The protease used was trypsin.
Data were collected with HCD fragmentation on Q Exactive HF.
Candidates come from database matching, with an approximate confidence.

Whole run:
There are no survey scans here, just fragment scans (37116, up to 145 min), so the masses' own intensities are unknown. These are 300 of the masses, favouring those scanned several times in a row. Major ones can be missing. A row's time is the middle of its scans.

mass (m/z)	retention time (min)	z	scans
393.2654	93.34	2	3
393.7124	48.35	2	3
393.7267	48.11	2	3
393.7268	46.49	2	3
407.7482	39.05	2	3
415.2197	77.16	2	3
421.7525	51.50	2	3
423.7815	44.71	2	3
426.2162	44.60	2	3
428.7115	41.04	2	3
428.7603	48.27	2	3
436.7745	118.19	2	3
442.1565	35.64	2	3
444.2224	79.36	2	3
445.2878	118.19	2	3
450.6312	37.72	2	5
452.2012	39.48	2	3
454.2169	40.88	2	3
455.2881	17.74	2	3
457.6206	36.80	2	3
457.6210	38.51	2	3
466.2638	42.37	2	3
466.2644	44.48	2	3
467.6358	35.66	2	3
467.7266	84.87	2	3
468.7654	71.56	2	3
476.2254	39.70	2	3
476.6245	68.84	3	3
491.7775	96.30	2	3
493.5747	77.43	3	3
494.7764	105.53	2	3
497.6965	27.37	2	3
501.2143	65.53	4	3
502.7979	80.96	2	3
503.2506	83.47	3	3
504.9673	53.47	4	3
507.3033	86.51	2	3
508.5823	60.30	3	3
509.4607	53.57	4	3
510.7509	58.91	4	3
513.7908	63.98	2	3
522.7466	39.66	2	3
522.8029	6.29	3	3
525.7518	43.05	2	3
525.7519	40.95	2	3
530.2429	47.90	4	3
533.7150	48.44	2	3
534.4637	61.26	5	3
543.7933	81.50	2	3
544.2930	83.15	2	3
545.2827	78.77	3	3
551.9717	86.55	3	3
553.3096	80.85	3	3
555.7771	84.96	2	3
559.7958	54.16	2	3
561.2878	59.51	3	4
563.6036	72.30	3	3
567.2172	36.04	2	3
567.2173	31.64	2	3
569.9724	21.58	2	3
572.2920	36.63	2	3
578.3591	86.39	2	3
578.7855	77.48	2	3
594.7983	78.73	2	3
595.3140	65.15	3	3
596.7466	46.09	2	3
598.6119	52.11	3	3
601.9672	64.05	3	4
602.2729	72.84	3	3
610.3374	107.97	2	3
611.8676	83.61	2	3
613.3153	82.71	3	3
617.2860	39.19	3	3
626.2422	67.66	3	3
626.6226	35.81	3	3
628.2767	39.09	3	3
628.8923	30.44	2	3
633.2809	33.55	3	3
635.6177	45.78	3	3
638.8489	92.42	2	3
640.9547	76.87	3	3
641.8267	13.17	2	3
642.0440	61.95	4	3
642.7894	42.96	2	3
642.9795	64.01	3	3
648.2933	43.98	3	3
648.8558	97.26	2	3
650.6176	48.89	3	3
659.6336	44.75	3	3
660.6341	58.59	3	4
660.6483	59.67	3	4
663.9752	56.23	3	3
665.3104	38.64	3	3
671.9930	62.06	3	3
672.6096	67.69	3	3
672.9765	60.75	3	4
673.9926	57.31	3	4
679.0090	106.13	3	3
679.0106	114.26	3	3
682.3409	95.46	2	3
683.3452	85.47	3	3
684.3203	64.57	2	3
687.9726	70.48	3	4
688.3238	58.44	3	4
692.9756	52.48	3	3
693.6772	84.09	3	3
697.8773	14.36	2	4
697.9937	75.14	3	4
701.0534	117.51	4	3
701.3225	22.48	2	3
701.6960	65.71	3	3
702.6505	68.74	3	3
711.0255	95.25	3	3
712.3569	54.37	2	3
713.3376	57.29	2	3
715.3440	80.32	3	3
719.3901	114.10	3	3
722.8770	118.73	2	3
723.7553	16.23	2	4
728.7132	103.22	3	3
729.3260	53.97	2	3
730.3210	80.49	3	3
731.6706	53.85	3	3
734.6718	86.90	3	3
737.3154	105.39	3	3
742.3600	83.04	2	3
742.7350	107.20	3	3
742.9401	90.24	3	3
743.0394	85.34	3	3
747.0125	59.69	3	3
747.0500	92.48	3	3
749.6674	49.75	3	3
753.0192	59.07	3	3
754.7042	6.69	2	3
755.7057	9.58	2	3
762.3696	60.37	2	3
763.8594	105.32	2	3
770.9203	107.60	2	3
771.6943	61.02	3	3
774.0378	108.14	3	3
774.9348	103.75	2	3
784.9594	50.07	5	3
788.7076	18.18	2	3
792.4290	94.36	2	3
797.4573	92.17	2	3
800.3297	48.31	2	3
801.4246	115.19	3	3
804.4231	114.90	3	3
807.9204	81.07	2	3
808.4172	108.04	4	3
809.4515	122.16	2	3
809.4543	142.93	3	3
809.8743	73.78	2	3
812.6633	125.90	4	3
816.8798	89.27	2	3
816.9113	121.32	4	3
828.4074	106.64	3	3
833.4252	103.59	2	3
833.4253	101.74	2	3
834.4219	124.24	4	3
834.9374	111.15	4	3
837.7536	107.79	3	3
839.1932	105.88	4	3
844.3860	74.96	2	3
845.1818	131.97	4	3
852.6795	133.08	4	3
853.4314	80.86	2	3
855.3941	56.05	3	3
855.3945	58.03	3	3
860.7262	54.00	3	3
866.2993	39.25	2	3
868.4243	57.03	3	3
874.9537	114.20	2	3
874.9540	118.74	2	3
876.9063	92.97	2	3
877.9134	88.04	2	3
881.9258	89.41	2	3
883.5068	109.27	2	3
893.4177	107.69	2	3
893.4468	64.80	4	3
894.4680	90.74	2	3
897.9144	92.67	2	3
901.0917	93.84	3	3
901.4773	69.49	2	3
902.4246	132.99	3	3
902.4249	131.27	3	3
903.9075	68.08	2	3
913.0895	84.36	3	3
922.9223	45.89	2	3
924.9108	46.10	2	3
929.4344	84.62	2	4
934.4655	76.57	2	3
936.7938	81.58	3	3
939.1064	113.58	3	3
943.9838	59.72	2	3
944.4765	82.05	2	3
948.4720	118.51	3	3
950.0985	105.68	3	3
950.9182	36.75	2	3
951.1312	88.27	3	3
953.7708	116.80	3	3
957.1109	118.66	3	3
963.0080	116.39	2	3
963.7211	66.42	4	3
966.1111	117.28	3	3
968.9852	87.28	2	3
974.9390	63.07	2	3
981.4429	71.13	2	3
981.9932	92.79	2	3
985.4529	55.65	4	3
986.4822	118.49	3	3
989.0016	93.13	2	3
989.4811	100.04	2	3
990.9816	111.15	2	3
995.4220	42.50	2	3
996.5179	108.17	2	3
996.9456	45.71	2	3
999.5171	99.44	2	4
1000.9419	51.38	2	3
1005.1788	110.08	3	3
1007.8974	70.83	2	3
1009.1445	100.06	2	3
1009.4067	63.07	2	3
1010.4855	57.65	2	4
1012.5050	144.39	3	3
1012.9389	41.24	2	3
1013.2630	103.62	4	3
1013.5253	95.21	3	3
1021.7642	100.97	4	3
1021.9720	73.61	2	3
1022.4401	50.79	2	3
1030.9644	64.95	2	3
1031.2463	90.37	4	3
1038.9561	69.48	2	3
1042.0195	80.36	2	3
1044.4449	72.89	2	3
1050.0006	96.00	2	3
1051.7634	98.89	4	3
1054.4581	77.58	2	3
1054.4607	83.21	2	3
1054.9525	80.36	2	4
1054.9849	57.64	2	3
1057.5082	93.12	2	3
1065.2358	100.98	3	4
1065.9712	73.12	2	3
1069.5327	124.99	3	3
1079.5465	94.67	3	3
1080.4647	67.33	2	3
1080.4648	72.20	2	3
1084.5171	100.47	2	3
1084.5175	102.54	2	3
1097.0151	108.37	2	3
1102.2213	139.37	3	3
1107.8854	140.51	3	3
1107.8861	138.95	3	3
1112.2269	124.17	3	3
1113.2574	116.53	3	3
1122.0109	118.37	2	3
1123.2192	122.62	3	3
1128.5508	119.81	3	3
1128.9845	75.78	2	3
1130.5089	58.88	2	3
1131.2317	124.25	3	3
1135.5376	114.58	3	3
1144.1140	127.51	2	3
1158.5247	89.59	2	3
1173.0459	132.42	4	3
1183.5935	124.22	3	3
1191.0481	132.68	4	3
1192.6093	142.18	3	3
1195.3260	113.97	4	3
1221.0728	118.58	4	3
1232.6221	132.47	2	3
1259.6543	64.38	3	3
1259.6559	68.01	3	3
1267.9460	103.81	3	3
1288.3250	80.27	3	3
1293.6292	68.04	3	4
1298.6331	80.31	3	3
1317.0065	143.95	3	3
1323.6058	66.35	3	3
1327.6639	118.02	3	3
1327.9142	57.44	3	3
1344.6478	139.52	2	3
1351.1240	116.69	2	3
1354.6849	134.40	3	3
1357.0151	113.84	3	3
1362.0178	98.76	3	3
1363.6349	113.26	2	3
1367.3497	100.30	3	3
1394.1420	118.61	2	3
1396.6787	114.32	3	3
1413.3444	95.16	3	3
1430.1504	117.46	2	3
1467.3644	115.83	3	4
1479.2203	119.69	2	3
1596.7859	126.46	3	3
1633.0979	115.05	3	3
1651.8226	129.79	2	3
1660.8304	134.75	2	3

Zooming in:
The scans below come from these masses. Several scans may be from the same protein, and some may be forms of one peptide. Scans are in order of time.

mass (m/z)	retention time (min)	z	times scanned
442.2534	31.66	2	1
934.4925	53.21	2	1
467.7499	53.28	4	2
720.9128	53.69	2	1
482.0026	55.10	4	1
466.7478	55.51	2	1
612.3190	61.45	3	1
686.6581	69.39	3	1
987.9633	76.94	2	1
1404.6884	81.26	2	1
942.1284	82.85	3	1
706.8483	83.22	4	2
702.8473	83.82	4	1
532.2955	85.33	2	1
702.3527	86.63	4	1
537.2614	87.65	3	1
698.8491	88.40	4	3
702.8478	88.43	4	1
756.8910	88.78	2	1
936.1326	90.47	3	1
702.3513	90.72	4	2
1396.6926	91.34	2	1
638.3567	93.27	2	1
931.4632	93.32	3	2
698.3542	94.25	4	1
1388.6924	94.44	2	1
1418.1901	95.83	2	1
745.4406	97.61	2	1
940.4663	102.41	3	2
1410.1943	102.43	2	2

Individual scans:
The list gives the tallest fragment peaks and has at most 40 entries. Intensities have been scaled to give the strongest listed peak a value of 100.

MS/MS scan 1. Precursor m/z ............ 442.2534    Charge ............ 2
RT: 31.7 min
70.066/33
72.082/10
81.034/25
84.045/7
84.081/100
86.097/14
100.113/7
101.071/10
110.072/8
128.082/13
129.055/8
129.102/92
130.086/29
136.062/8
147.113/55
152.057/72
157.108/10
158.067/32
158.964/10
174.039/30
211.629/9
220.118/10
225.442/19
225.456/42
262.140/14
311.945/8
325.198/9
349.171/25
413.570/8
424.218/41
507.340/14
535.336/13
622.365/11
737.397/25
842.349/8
Annotation:
| m/z | ion |
|---|---|
| 147.113 | y1 |
| 262.140 | y2 |
| 349.171 | y3 |
| 325.198 | b3 |
| 211.629 | b4++ |
| 535.336 | b5 |
| 622.365 | b6 |
| 737.397 | b7 |
| 129.102 | y1-H2O |
| 130.086 | y1-NH3 |
| 507.340 | a5 |
| 70.066 | imm(P) |
| 84.081 | imm(K-NH3) |
| 86.097 | imm(L/I) |
Match: RPAPISDK - almost certain

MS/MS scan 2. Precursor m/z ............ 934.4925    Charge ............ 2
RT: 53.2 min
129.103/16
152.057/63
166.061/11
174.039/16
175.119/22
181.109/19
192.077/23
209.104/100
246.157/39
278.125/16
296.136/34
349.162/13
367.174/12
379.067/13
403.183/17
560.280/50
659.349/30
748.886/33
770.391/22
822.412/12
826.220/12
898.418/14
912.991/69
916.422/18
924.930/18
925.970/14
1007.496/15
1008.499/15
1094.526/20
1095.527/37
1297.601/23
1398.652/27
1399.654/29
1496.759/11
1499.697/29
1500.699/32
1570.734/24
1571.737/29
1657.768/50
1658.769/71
Annotation: -
Match: unassigned

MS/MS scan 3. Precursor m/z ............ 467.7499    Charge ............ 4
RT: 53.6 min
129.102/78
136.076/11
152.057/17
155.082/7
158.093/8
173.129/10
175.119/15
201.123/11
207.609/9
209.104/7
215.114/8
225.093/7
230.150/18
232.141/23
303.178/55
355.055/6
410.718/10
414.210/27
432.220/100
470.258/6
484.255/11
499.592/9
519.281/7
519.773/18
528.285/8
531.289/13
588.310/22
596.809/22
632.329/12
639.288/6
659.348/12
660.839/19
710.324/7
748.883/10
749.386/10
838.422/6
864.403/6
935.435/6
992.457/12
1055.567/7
Annotation:
| m/z | ion |
|---|---|
| 175.119 | y1 |
| 232.141 | y2 |
| 303.178 | y3 |
| 432.220 | y4 |
| 531.289 | y5 |
| 588.310 | y6 |
| 659.348 | y7 |
| 201.123 | b2 |
| 410.718 | b8++ |
| 484.255 | b9++ |
| 519.773 | b10++ |
| 158.093 | y1-NH3 |
| 215.114 | y2-NH3 |
| 414.210 | y4-H2O |
| 207.609 | y4-H2O++ |
| 596.809 | b11-NH3++ |
| 632.329 | b12-NH3++ |
| 660.839 | b13-NH3++ |
| 173.129 | a2 |
| 230.150 | int(TK) |
| 639.288 | int(PEAGHF) |
Match: VTKPEAGHFAK[Carbamyl]AGVEAGR - highly likely

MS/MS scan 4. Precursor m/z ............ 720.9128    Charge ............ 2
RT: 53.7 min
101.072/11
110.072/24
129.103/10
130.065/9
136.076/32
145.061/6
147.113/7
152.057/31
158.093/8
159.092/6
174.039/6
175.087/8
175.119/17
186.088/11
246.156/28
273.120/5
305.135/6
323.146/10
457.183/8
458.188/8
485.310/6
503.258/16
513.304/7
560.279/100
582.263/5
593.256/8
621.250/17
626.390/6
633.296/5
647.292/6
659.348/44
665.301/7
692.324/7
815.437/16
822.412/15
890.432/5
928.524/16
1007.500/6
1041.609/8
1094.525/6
Annotation:
| m/z | ion |
|---|---|
| 147.113 | y1 |
| 928.524 | y9 |
| 1041.609 | y10 |
| 513.304 | b5 |
| 129.103 | y1-H2O |
| 485.310 | a5 |
| 101.072 | imm(Q) |
Match: KGDVIVGANQQAIK - about even

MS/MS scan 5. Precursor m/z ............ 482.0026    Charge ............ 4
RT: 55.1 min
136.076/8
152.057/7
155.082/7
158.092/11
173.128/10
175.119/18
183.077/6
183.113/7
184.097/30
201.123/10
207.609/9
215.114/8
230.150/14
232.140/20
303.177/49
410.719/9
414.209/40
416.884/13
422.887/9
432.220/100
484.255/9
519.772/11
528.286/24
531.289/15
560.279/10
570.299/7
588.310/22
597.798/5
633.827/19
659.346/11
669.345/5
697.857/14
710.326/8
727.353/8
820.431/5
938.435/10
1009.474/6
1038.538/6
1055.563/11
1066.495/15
Compared with scan 3, the neutral mass is about 57.01 Da heavier. Recurring here: scan 3's b10++, y1, y2, y3, y4, y5, y6 and y7.
Annotation:
| m/z | ion |
|---|---|
| 175.119 | y1 |
| 232.140 | y2 |
| 303.177 | y3 |
| 432.220 | y4 |
| 531.289 | y5 |
| 588.310 | y6 |
| 659.346 | y7 |
| 201.123 | b2 |
| 820.431 | b8 |
| 410.719 | b8++ |
| 484.255 | b9++ |
| 1038.538 | b10 |
| 519.772 | b10++ |
| 633.827 | b11++ |
| 422.887 | b11+++ |
| 669.345 | b12++ |
| 697.857 | b13++ |
| 158.092 | y1-NH3 |
| 215.114 | y2-NH3 |
| 414.209 | y4-H2O |
| 207.609 | y4-H2O++ |
| 570.299 | y6-H2O |
| 183.113 | b2-H2O |
| 173.128 | a2 |
| 230.150 | int(TK) |
Match: VTKPEAGHFAK[Succinyl]AGVEAGR - highly likely

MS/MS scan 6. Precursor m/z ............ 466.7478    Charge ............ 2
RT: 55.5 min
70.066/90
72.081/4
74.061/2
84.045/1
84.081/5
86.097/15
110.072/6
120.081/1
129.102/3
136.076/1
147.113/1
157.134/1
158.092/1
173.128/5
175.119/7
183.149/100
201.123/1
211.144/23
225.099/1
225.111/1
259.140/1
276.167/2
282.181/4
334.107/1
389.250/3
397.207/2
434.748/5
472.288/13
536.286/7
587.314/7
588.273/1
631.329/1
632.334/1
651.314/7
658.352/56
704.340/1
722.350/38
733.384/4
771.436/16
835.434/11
Annotation:
| m/z | ion |
|---|---|
| 175.119 | y1 |
| 276.167 | y2 |
| 389.250 | y3 |
| 536.286 | y4 |
| 651.314 | y5 |
| 722.350 | y6 |
| 835.434 | y7 |
| 211.144 | b2 |
| 282.181 | b3 |
| 397.207 | b4 |
| 158.092 | y1-NH3 |
| 259.140 | y2-NH3 |
| 472.288 | y4-CH4SO |
| 587.314 | y5-CH4SO |
| 658.352 | y6-CH4SO |
| 704.340 | y6-H2O |
| 771.436 | y7-CH4SO |
| 183.149 | a2 |
| 434.748 | precursor-CH4SO++ |
| 334.107 | int(ADM[Oxidation]) |
| 70.066 | imm(P) |
| 74.061 | imm(T) |
| 86.097 | imm(L/I) |
Match: PIADM[Oxidation]LTR - almost certain

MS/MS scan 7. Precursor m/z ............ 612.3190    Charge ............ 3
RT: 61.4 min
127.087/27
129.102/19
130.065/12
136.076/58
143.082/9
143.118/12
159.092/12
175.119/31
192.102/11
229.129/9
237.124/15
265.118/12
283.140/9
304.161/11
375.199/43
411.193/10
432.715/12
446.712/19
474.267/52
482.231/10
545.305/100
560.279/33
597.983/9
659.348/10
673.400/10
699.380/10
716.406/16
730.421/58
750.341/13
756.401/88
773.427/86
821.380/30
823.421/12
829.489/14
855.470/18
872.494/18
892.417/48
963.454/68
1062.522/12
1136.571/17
Annotation:
| m/z | ion |
|---|---|
| 175.119 | y1 |
| 304.161 | y2 |
| 375.199 | y3 |
| 474.267 | y4 |
| 545.305 | y5 |
| 716.406 | y6 |
| 773.427 | y7 |
| 872.494 | y8 |
| 265.118 | b2 |
| 750.341 | b7 |
| 821.380 | b8 |
| 411.193 | b8++ |
| 892.417 | b9 |
| 446.712 | b9++ |
| 963.454 | b10 |
| 482.231 | b10++ |
| 1062.522 | b11 |
| 560.279 | b12++ |
| 699.380 | y6-NH3 |
| 756.401 | y7-NH3 |
| 855.470 | y8-NH3 |
| 237.124 | a2 |
| 143.082 | int(AA) |
| 229.129 | int(GK[Carbamyl]) |
| 136.076 | imm(Y) |
Match: YTGNKDAAAAVGK[Carbamyl]AVAER - highly likely

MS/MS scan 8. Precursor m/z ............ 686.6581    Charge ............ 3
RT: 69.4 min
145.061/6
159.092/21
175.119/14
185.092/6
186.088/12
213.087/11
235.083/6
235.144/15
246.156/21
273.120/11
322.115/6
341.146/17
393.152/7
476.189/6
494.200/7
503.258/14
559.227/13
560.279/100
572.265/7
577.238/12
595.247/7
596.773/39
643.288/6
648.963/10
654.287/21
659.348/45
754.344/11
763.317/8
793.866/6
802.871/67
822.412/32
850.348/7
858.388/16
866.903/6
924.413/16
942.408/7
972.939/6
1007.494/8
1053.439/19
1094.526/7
Annotation:
| m/z | ion |
|---|---|
| 175.119 | y1 |
| 596.773 | y10++ |
| 654.287 | y11++ |
| 754.344 | y13++ |
| 802.871 | y14++ |
| 866.903 | y15++ |
| 924.413 | y16++ |
| 972.939 | y17++ |
| 648.963 | y17+++ |
| 793.866 | y14-H2O++ |
| 858.388 | y15-NH3++ |
| 273.120 | int(GNT) |
| 341.146 | int(PDQ) |
Match: IPDQPSLDGNTVDMDRER - highly likely

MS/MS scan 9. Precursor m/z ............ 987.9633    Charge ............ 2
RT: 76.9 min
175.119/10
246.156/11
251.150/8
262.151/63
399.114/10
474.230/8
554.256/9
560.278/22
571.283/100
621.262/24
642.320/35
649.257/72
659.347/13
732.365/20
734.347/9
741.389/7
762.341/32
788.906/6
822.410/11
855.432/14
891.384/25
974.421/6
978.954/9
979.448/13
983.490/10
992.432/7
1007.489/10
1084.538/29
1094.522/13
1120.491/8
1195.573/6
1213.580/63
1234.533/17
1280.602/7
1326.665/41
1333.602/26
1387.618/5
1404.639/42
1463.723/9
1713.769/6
Annotation:
| m/z | ion |
|---|---|
| 175.119 | y1 |
| 262.151 | y2 |
| 474.230 | y4 |
| 571.283 | y5 |
| 642.320 | y6 |
| 741.389 | y7 |
| 855.432 | y8 |
| 983.490 | y9 |
| 1084.538 | y10 |
| 1213.580 | y11 |
| 1326.665 | y12 |
| 1463.723 | y13 |
| 732.365 | y13++ |
| 788.906 | y14++ |
| 399.114 | b4 |
| 649.257 | b6 |
| 762.341 | b7 |
| 891.384 | b8 |
| 992.432 | b9 |
| 1120.491 | b10 |
| 1234.533 | b11 |
| 1333.602 | b12 |
| 1404.639 | b13 |
| 1713.769 | b16 |
| 554.256 | y5-NH3 |
| 1195.573 | y11-H2O |
| 974.421 | b9-H2O |
| 1387.618 | b13-NH3 |
| 621.262 | a6 |
| 734.347 | a7 |
| 978.954 | precursor-H2O++ |
| 979.448 | precursor-NH3++ |
| 251.150 | int(LH) |
Match: [Gln->pyro-Glu]-QGDDLHIETQNVAPPDSR - almost certain

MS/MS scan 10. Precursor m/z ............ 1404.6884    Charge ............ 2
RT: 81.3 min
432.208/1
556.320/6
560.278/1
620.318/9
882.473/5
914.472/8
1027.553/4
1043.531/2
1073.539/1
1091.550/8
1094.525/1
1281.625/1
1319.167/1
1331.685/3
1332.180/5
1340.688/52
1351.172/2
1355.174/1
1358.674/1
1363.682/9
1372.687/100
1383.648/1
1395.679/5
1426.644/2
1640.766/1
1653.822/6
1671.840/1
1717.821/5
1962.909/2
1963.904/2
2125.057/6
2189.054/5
Annotation:
| m/z | ion |
|---|---|
| 620.318 | y5 |
| 1091.550 | y9 |
| 1671.840 | y15 |
| 914.472 | y16++ |
| 1281.625 | y24++ |
| 1717.821 | b17 |
| 2189.054 | b21 |
| 556.320 | y5-CH4SO |
| 1027.553 | y9-CH4SO |
| 1073.539 | y9-H2O |
| 1653.822 | y15-H2O |
| 882.473 | y16-CH4SO++ |
| 2125.057 | b21-CH4SO |
| 1372.687 | precursor-CH4SO++ |
| 1395.679 | precursor-H2O++ |
Match: VM[Oxidation]GFIGGTSDRPAPISDKEVDAIM[Oxidation]NR - highly likely

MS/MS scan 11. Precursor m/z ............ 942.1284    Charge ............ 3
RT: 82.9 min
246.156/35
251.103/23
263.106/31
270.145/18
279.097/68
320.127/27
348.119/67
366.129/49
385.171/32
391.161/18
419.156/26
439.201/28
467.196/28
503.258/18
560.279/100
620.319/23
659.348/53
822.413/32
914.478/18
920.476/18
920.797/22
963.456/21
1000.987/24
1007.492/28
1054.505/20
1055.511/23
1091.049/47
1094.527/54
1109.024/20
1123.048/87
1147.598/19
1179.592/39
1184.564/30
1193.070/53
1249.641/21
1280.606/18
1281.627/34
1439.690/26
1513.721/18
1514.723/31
Annotation:
| m/z | ion |
|---|---|
| 620.319 | y5 |
| 963.456 | y8 |
| 914.478 | y16++ |
| 1094.527 | y20++ |
| 1123.048 | y21++ |
| 1179.592 | y22++ |
| 1281.627 | y24++ |
| 263.106 | b2 |
| 320.127 | b3 |
| 467.196 | b4 |
| 1091.049 | y21-CH4SO++ |
| 1147.598 | y22-CH4SO++ |
| 1249.641 | y24-CH4SO++ |
| 1514.723 | b15-NH3 |
| 439.201 | a4 |
| 920.797 | precursor-CH4SO+++ |
Match: VM[Dioxidation]GFIGGTSDRPAPISDKEVDAIM[Oxidation]NR - about even

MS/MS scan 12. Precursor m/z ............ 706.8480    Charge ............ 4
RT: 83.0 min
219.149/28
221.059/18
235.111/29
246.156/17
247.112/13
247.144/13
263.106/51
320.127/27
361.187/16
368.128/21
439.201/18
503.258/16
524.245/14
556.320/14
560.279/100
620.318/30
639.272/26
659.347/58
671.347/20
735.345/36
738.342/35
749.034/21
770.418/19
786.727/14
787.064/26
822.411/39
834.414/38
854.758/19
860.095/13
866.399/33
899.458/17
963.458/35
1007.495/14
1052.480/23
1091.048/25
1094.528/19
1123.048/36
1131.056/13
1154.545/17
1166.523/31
Annotation:
| m/z | ion |
|---|---|
| 620.318 | y5 |
| 735.345 | y6 |
| 834.414 | y7 |
| 963.458 | y8 |
| 1094.528 | y20++ |
| 1123.048 | y21++ |
| 749.034 | y21+++ |
| 786.727 | y22+++ |
| 854.758 | y24+++ |
| 263.106 | b2 |
| 320.127 | b3 |
| 556.320 | y5-CH4SO |
| 671.347 | y6-CH4SO |
| 770.418 | y7-CH4SO |
| 899.458 | y8-CH4SO |
| 1091.048 | y21-CH4SO++ |
| 235.111 | a2 |
| 368.128 | int(M[Dioxidation]GF) |
| 787.064 | y22+++ M+1 |
Match: VM[Dioxidation]GFIGGTSDRPAPISDKEVDAIM[Oxidation]NR - about even

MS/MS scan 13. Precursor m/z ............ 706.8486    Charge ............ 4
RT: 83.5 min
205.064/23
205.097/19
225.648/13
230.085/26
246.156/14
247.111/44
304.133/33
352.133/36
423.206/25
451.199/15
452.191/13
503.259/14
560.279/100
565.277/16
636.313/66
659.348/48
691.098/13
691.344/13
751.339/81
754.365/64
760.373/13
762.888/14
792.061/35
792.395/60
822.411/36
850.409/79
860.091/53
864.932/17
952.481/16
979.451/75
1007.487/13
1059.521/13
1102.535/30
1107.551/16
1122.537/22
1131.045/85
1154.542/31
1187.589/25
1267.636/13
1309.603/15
Annotation:
| m/z | ion |
|---|---|
| 452.191 | y3 |
| 565.277 | y4 |
| 636.313 | y5 |
| 751.339 | y6 |
| 850.409 | y7 |
| 979.451 | y8 |
| 1107.551 | y9 |
| 1309.603 | y11 |
| 760.373 | y13++ |
| 1102.535 | y20++ |
| 1131.045 | y21++ |
| 754.365 | y21+++ |
| 1187.589 | y22++ |
| 792.061 | y22+++ |
| 860.091 | y24+++ |
| 247.111 | b2 |
| 304.133 | b3 |
| 451.199 | b4 |
| 1122.537 | y21-NH3++ |
| 423.206 | a4 |
| 205.064 | int(M[Oxidation]G) |
| 205.097 | int(GF) |
| 352.133 | int(M[Oxidation]GF) |
| 792.395 | y22+++ M+1 |
Match: VM[Oxidation]GFIGGTSDRPAPISDKEVDAIM[Dioxidation]NR - highly likely

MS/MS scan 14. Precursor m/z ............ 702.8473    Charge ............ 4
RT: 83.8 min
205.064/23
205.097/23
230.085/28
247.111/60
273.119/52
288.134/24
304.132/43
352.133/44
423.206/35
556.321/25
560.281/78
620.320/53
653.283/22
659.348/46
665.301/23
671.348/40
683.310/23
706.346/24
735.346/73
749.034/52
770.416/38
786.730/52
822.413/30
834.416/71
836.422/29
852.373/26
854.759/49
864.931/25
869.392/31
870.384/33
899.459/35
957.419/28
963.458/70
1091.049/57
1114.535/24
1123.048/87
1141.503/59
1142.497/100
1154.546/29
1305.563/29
Against scan 13, the neutral mass is about 16.01 Da lighter. Recurring here: scan 13's b2 and b3. Moved by the same mass, divided by the ion's charge: scan 13's y5 to 620.320, y6 to 735.346, y7 to 834.416, y8 to 963.458, y21++ to 1123.048.
Annotation:
| m/z | ion |
|---|---|
| 620.320 | y5 |
| 735.346 | y6 |
| 834.416 | y7 |
| 963.458 | y8 |
| 836.422 | y15++ |
| 1123.048 | y21++ |
| 749.034 | y21+++ |
| 786.730 | y22+++ |
| 854.759 | y24+++ |
| 247.111 | b2 |
| 304.132 | b3 |
| 556.321 | y5-CH4SO |
| 671.348 | y6-CH4SO |
| 770.416 | y7-CH4SO |
| 899.459 | y8-CH4SO |
| 1091.049 | y21-CH4SO++ |
| 1114.535 | y21-NH3++ |
| 352.133 | int(M[Oxidation]GF) |
Match: VM[Oxidation]GFIGGTSDRPAPISDKEVDAIM[Oxidation]NR - highly likely

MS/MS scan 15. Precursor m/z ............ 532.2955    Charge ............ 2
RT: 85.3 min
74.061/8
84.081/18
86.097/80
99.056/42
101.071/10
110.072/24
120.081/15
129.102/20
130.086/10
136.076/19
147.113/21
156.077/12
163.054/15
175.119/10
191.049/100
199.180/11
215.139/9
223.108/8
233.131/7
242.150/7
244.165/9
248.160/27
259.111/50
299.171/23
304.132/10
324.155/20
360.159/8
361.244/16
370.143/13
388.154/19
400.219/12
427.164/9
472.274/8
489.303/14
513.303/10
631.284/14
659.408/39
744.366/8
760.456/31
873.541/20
Annotation:
| m/z | ion |
|---|---|
| 147.113 | y1 |
| 248.160 | y2 |
| 361.244 | y3 |
| 489.303 | y4 |
| 659.408 | y6 |
| 760.456 | y7 |
| 873.541 | y8 |
| 191.049 | b1 |
| 304.132 | b2 |
| 129.102 | y1-H2O |
| 130.086 | y1-NH3 |
| 472.274 | y4-NH3 |
| 163.054 | a1 |
| 215.139 | int(IT) |
| 242.150 | int(IQ) |
| 299.171 | int(GIQ) |
| 400.219 | int(TGIQ) |
| 74.061 | imm(T) |
| 84.081 | imm(K-NH3) |
| 86.097 | imm(L/I) |
| 101.071 | imm(Q) |
Match: [Carbamyl]-M[Oxidation]ITGIQITK - highly likely

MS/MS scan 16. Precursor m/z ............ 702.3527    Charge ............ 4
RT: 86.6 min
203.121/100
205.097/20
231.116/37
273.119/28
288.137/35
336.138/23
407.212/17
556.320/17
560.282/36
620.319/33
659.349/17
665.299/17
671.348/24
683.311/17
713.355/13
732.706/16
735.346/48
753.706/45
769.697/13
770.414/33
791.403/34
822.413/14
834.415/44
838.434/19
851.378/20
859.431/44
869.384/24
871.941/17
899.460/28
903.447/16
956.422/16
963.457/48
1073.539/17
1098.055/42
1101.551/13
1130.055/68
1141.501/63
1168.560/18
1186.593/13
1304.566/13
Annotation: -
Match: not identified

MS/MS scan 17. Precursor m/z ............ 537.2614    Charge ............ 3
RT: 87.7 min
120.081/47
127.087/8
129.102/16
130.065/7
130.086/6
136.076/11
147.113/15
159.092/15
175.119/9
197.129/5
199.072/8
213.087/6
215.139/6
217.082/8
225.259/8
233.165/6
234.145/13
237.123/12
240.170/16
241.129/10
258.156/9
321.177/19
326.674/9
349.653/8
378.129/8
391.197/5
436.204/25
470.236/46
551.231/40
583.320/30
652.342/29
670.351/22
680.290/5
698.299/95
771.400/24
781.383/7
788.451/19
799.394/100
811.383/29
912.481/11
Annotation:
| m/z | ion |
|---|---|
| 147.113 | y1 |
| 234.145 | y2 |
| 321.177 | y3 |
| 436.204 | y4 |
| 551.231 | y5 |
| 698.299 | y6 |
| 349.653 | y6++ |
| 811.383 | y7 |
| 258.156 | b2 |
| 470.236 | b4 |
| 583.320 | b5 |
| 670.351 | b6 |
| 799.394 | b7 |
| 912.481 | b8 |
| 129.102 | y1-H2O |
| 130.086 | y1-NH3 |
| 680.290 | y6-H2O |
| 241.129 | b2-NH3 |
| 652.342 | b6-H2O |
| 326.674 | b6-H2O++ |
| 781.383 | b7-H2O |
| 391.197 | b7-H2O++ |
| 771.400 | a7 |
| 199.072 | int(SE-H2O) |
| 213.087 | int(PD) |
| 217.082 | int(SE) |
| 378.129 | int(FDD) |
| 120.081 | imm(F) |
Match: TRPDLSEIFDDSSK - almost certain

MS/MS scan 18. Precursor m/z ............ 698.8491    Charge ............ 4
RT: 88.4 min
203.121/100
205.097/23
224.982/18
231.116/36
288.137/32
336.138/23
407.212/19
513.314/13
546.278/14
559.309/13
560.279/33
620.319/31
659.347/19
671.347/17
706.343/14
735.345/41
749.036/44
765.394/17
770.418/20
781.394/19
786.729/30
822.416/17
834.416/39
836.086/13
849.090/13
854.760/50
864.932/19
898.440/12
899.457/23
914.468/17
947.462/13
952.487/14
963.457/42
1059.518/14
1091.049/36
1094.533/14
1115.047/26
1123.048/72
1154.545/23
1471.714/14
Against scan 14, the neutral mass is about 15.99 Da lighter. Recurring here: that scan's y5, y6, y7, y8, y21++, y21+++, y22+++ and y24+++. Shifted by that mass: scan 14's b2 to 231.116, b3 to 288.137.
Annotation:
| m/z | ion |
|---|---|
| 620.319 | y5 |
| 735.345 | y6 |
| 834.416 | y7 |
| 963.457 | y8 |
| 546.278 | y9++ |
| 914.468 | y16++ |
| 1094.533 | y20++ |
| 1123.048 | y21++ |
| 749.036 | y21+++ |
| 786.729 | y22+++ |
| 854.760 | y24+++ |
| 898.440 | y25+++ |
| 231.116 | b2 |
| 288.137 | b3 |
| 671.347 | y6-CH4SO |
| 770.418 | y7-CH4SO |
| 899.457 | y8-CH4SO |
| 1091.049 | y21-CH4SO++ |
| 203.121 | a2 |
| 205.097 | int(GF) |
| 336.138 | int(MGF) |
Match: VMGFIGGTSDRPAPISDKEVDAIM[Oxidation]NR - highly likely

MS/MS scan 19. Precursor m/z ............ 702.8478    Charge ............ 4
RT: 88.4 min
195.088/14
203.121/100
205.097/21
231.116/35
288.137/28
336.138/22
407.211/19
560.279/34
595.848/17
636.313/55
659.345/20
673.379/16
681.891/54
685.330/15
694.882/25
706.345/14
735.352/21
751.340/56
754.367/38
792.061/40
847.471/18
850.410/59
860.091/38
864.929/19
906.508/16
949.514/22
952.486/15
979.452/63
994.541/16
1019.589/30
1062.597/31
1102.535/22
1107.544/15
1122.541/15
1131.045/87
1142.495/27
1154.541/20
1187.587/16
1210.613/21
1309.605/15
Annotation:
| m/z | ion |
|---|---|
| 636.313 | y5 |
| 751.340 | y6 |
| 979.452 | y8 |
| 1107.544 | y9 |
| 1309.605 | y11 |
| 1102.535 | y20++ |
| 735.352 | y20+++ |
| 1131.045 | y21++ |
| 754.367 | y21+++ |
| 1187.587 | y22++ |
| 792.061 | y22+++ |
| 860.091 | y24+++ |
| 231.116 | b2 |
| 288.137 | b3 |
| 850.410 | b9 |
| 685.330 | b14-NH3++ |
| 203.121 | a2 |
| 205.097 | int(GF) |
| 336.138 | int(MGF) |
Match: VMGFIGGTSDRPAPISDKEVDAIM[Dioxidation]NR - about even

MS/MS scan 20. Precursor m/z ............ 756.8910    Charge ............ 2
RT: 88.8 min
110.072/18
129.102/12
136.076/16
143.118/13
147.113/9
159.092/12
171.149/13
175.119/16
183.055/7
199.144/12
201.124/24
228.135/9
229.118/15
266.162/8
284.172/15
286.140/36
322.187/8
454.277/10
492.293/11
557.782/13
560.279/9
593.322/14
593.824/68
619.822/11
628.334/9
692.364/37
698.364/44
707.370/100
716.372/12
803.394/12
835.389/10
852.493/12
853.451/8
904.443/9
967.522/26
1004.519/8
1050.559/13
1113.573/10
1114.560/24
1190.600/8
Annotation:
| m/z | ion |
|---|---|
| 147.113 | y1 |
| 284.172 | y2 |
| 454.277 | y4 |
| 852.493 | y8 |
| 967.522 | y9 |
| 1114.560 | y10 |
| 557.782 | y10++ |
| 229.118 | b2 |
| 286.140 | b3 |
| 129.102 | y1-H2O |
| 266.162 | y2-H2O |
| 1050.559 | y10-CH4SO |
| 201.124 | a2 |
| 110.072 | imm(H) |
Match: DIGIM[Oxidation]DGDLLAVHK - almost certain

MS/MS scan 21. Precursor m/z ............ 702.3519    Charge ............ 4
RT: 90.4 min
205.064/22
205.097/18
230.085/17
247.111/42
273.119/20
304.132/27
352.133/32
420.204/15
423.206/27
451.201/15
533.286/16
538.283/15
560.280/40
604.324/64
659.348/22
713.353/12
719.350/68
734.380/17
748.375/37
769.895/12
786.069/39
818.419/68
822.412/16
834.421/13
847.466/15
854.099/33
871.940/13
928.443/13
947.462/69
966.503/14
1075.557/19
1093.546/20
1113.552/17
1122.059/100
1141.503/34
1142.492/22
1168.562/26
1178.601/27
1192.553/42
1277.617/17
Annotation: -
Match: unassigned

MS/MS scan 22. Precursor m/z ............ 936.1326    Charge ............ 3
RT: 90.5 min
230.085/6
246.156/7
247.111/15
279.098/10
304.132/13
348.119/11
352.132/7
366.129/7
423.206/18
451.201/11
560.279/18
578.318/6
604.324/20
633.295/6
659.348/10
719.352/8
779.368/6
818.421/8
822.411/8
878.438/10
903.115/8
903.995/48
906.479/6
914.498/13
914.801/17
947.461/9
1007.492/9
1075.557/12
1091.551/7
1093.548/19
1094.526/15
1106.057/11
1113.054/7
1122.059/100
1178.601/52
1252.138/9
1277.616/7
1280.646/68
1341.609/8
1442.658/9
Annotation: -
Match: none found

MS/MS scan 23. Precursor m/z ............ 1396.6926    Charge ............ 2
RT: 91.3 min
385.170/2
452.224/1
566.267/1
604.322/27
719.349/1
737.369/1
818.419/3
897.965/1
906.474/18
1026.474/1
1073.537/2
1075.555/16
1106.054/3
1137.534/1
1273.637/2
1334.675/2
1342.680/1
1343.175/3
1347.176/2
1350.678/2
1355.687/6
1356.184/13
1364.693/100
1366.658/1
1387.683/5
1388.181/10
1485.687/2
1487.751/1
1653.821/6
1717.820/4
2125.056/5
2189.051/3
Compared with scan 14, this peptide measures about 15.99 Da lighter. Moved by the same mass: scan 14's y5 to 604.322, y6 to 719.349, y7 to 818.419.
Annotation:
| m/z | ion |
|---|---|
| 604.322 | y5 |
| 719.349 | y6 |
| 818.419 | y7 |
| 1075.555 | y9 |
| 1487.751 | y13 |
| 906.474 | y16++ |
| 1273.637 | y24++ |
| 1137.534 | b11 |
| 1717.820 | b17 |
| 2189.051 | b21 |
| 897.965 | y16-NH3++ |
| 1073.537 | b11-CH4SO |
| 1653.821 | b17-CH4SO |
| 2125.056 | b21-CH4SO |
| 1364.693 | precursor-CH4SO++ |
| 1387.683 | precursor-H2O++ |
| 1388.181 | precursor-NH3++ |
Match: VM[Oxidation]GFIGGTSDRPAPISDKEVDAIMNR - highly likely

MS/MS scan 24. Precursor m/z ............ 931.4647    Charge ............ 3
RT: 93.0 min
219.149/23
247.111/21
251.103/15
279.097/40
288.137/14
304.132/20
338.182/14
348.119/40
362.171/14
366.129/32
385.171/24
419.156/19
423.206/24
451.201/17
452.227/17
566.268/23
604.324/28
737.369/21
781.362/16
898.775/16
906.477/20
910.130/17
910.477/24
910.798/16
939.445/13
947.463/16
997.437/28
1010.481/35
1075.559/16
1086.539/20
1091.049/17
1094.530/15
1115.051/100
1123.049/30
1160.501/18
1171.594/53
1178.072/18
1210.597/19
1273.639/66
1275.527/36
Same neutral mass as scan 23, in a different charge state, but 2 min later. Recurring here: that scan's y5, y9, y16++ and y24++.
Annotation:
| m/z | ion |
|---|---|
| 604.324 | y5 |
| 947.463 | y8 |
| 1075.559 | y9 |
| 906.477 | y16++ |
| 1086.539 | y20++ |
| 1115.051 | y21++ |
| 1171.594 | y22++ |
| 1273.639 | y24++ |
| 247.111 | b2 |
| 304.132 | b3 |
| 451.201 | b4 |
| 423.206 | a4 |
| 910.130 | precursor-CH4SO+++ |
Match: VM[Oxidation]GFIGGTSDRPAPISDKEVDAIMNR - highly likely

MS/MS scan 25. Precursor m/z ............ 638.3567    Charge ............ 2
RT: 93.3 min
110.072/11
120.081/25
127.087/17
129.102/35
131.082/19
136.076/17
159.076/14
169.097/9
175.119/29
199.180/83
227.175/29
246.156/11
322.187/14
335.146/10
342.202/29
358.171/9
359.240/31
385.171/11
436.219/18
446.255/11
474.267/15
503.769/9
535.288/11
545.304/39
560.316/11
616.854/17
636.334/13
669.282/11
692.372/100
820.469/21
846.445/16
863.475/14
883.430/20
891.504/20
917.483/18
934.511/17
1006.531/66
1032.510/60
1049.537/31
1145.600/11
Annotation:
| m/z | ion |
|---|---|
| 175.119 | y1 |
| 246.156 | y2 |
| 359.240 | y3 |
| 474.267 | y4 |
| 545.304 | y5 |
| 692.372 | y6 |
| 863.475 | y7 |
| 934.511 | y8 |
| 1049.537 | y9 |
| 227.175 | b2 |
| 342.202 | b3 |
| 846.445 | y7-NH3 |
| 1032.510 | y9-NH3 |
| 1145.600 | y10-NH3 |
| 199.180 | a2 |
| 358.171 | int(DAK[Carbamyl]) |
| 120.081 | imm(F) |
Match: ILDAK[Carbamyl]FADIAR - about even; else [Carbamyl]-ILDAKFADIAR - less likely
The fragments leave the site open.

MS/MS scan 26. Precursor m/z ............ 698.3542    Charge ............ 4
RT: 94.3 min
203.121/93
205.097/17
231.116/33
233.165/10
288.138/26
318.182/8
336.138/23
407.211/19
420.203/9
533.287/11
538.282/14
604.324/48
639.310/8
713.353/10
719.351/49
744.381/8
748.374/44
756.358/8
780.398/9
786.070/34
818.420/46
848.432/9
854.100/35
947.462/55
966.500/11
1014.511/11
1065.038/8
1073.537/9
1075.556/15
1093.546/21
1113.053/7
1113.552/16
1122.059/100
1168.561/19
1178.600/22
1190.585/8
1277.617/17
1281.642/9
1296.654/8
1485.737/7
Annotation: -
Match: no reliable match

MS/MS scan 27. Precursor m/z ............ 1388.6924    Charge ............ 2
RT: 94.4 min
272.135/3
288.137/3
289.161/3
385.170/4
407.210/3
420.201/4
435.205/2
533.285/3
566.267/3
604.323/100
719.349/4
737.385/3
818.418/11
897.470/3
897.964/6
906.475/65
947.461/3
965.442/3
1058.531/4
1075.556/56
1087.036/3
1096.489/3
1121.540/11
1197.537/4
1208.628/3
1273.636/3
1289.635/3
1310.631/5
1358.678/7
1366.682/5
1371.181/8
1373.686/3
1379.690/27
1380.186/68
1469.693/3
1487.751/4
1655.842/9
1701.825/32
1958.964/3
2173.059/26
Relative to scan 18, the neutral mass is about 16.00 Da lighter. The peaks in common include that scan's b3. Moved by the same mass, divided by the ion's charge: that scan's y5 to 604.323, y6 to 719.349, y7 to 818.418, y8 to 947.461, y16++ to 906.475.
Annotation:
| m/z | ion |
|---|---|
| 289.161 | y2 |
| 420.201 | y3 |
| 533.285 | y4 |
| 604.323 | y5 |
| 719.349 | y6 |
| 818.418 | y7 |
| 947.461 | y8 |
| 1075.556 | y9 |
| 1487.751 | y13 |
| 1655.842 | y15 |
| 906.475 | y16++ |
| 1273.636 | y24++ |
| 288.137 | b3 |
| 435.205 | b4 |
| 965.442 | b10 |
| 1121.540 | b11 |
| 1289.635 | b13 |
| 1701.825 | b17 |
| 1958.964 | b19 |
| 2173.059 | b21 |
| 1087.036 | b21++ |
| 272.135 | y2-NH3 |
| 1058.531 | y9-NH3 |
| 897.470 | y16-H2O++ |
| 897.964 | y16-NH3++ |
| 407.210 | a4 |
| 1379.690 | precursor-H2O++ |
| 1380.186 | precursor-NH3++ |
Match: VMGFIGGTSDRPAPISDKEVDAIMNR - almost certain

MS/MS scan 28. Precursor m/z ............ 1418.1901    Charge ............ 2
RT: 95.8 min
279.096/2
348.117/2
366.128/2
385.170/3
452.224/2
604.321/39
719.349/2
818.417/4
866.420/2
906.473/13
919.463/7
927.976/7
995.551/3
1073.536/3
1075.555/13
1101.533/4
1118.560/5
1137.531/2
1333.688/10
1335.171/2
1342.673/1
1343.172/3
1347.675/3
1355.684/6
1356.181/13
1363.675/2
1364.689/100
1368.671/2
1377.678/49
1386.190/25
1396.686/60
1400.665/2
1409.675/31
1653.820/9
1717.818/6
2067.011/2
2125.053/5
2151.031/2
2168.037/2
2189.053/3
Annotation:
| m/z | ion |
|---|---|
| 604.321 | y5 |
| 719.349 | y6 |
| 818.417 | y7 |
| 1118.560 | y9 |
| 927.976 | y16++ |
| 1137.531 | b11 |
| 1717.818 | b17 |
| 1101.533 | y9-NH3 |
| 919.463 | y16-NH3++ |
| 1073.536 | b11-CH4SO |
| 1653.820 | b17-CH4SO |
| 1386.190 | precursor-CH4SO++ |
| 1409.675 | precursor-NH3++ |
Match: VM[Oxidation]GFIGGTSDRPAPISDK[Carbamyl]EVDAIMNR - less likely

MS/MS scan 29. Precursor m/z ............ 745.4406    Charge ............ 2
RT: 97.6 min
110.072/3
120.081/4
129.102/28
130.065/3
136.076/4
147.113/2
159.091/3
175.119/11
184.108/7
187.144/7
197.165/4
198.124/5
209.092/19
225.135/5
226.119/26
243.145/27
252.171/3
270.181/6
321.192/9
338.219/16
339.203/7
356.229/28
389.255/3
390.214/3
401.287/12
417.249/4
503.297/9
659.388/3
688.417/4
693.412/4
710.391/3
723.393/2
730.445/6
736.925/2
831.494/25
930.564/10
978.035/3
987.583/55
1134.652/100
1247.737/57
Annotation:
| m/z | ion |
|---|---|
| 175.119 | y1 |
| 401.287 | y3 |
| 730.445 | y6 |
| 831.494 | y7 |
| 930.564 | y8 |
| 987.583 | y9 |
| 1134.652 | y10 |
| 1247.737 | y11 |
| 688.417 | y12++ |
| 243.145 | b2 |
| 356.229 | b3 |
| 503.297 | b4 |
| 659.388 | b6 |
| 225.135 | b2-H2O |
| 226.119 | b2-NH3 |
| 338.219 | b3-H2O |
| 339.203 | b3-NH3 |
| 321.192 | b6-H2O++ |
| 736.925 | precursor-NH3++ |
| 389.255 | int(KLF) |
| 417.249 | int(LFGV) |
| 120.081 | imm(F) |
Match: NKLFGVTTLDIIR - almost certain

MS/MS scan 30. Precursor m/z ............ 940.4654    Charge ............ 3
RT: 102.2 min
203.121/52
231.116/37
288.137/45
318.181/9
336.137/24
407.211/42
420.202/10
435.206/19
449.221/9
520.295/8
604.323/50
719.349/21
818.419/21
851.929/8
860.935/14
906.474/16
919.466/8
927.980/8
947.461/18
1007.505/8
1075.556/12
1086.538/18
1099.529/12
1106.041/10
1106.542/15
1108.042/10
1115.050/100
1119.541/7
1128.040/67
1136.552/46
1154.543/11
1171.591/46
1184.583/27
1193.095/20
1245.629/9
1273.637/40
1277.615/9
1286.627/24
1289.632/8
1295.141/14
Annotation: -
Match: unknown

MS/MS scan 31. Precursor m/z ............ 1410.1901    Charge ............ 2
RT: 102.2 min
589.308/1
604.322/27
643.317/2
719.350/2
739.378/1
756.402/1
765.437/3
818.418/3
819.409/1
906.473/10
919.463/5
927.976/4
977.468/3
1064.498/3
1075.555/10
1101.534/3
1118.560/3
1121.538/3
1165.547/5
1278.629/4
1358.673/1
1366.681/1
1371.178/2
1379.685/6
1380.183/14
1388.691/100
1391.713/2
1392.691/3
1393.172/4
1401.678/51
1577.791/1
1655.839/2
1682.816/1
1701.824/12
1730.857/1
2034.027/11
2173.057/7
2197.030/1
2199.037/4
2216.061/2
Annotation:
| m/z | ion |
|---|---|
| 604.322 | y5 |
| 719.350 | y6 |
| 818.418 | y7 |
| 1118.560 | y9 |
| 927.976 | y16++ |
| 1121.538 | b11 |
| 1701.824 | b17 |
| 2216.061 | b21 |
| 1101.534 | y9-NH3 |
| 919.463 | y16-NH3++ |
| 2199.037 | b21-NH3 |
| 1401.678 | precursor-NH3++ |
Match: VMGFIGGTSDRPAPISDK[Carbamyl]EVDAIMNR - less likely

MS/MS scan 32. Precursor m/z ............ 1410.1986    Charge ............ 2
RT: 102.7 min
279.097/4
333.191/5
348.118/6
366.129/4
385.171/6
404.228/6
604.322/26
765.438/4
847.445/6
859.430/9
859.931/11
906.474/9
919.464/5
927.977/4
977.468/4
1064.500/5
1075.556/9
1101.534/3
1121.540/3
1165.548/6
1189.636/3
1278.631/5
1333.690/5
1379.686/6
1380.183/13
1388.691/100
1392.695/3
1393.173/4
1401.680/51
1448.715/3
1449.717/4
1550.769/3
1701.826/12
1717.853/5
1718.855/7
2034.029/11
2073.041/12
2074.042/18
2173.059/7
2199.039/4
Annotation:
| m/z | ion |
|---|---|
| 604.322 | y5 |
| 927.977 | y16++ |
| 1121.540 | b11 |
| 1701.826 | b17 |
| 1101.534 | y9-NH3 |
| 919.464 | y16-NH3++ |
| 2199.039 | b21-NH3 |
| 1401.680 | precursor-NH3++ |
Match: VMGFIGGTSDRPAPISDK[Carbamyl]EVDAIMNR - less likely

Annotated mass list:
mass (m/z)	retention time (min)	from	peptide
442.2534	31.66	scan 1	RPAPISDK
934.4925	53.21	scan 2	no label
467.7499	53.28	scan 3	VTKPEAGHFAK[Carbamyl]AGVEAGR
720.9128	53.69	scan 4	KGDVIVGANQQAIK (uncertain)
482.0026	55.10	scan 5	VTKPEAGHFAK[Succinyl]AGVEAGR
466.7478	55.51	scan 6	PIADM[Oxidation]LTR
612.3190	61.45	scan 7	YTGNKDAAAAVGK[Carbamyl]AVAER
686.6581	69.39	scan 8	IPDQPSLDGNTVDMDRER
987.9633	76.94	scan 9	[Gln->pyro-Glu]-QGDDLHIETQNVAPPDSR
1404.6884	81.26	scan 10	VM[Oxidation]GFIGGTSDRPAPISDKEVDAIM[Oxidation]NR
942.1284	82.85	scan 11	VM[Dioxidation]GFIGGTSDRPAPISDKEVDAIM[Oxidation]NR (only a guess)
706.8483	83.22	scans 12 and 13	VM[Oxidation]GFIGGTSDRPAPISDKEVDAIM[Dioxidation]NR
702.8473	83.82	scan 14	VM[Oxidation]GFIGGTSDRPAPISDKEVDAIM[Oxidation]NR
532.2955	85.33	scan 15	[Carbamyl]-M[Oxidation]ITGIQITK
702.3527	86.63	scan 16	no label
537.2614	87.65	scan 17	TRPDLSEIFDDSSK
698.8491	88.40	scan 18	VMGFIGGTSDRPAPISDKEVDAIM[Oxidation]NR
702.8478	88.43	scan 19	VMGFIGGTSDRPAPISDKEVDAIM[Dioxidation]NR (only a guess)
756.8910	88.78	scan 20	DIGIM[Oxidation]DGDLLAVHK
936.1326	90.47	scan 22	no label
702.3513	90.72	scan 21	no label
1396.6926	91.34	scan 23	VM[Oxidation]GFIGGTSDRPAPISDKEVDAIMNR
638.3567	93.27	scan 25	ILDAK[Carbamyl]FADIAR (site uncertain)
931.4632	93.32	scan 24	VM[Oxidation]GFIGGTSDRPAPISDKEVDAIMNR
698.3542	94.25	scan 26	no label
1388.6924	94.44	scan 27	VMGFIGGTSDRPAPISDKEVDAIMNR
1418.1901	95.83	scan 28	VM[Oxidation]GFIGGTSDRPAPISDK[Carbamyl]EVDAIMNR (only a guess)
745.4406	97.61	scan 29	NKLFGVTTLDIIR
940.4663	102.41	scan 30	no label
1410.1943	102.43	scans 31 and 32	VMGFIGGTSDRPAPISDK[Carbamyl]EVDAIMNR (only a guess)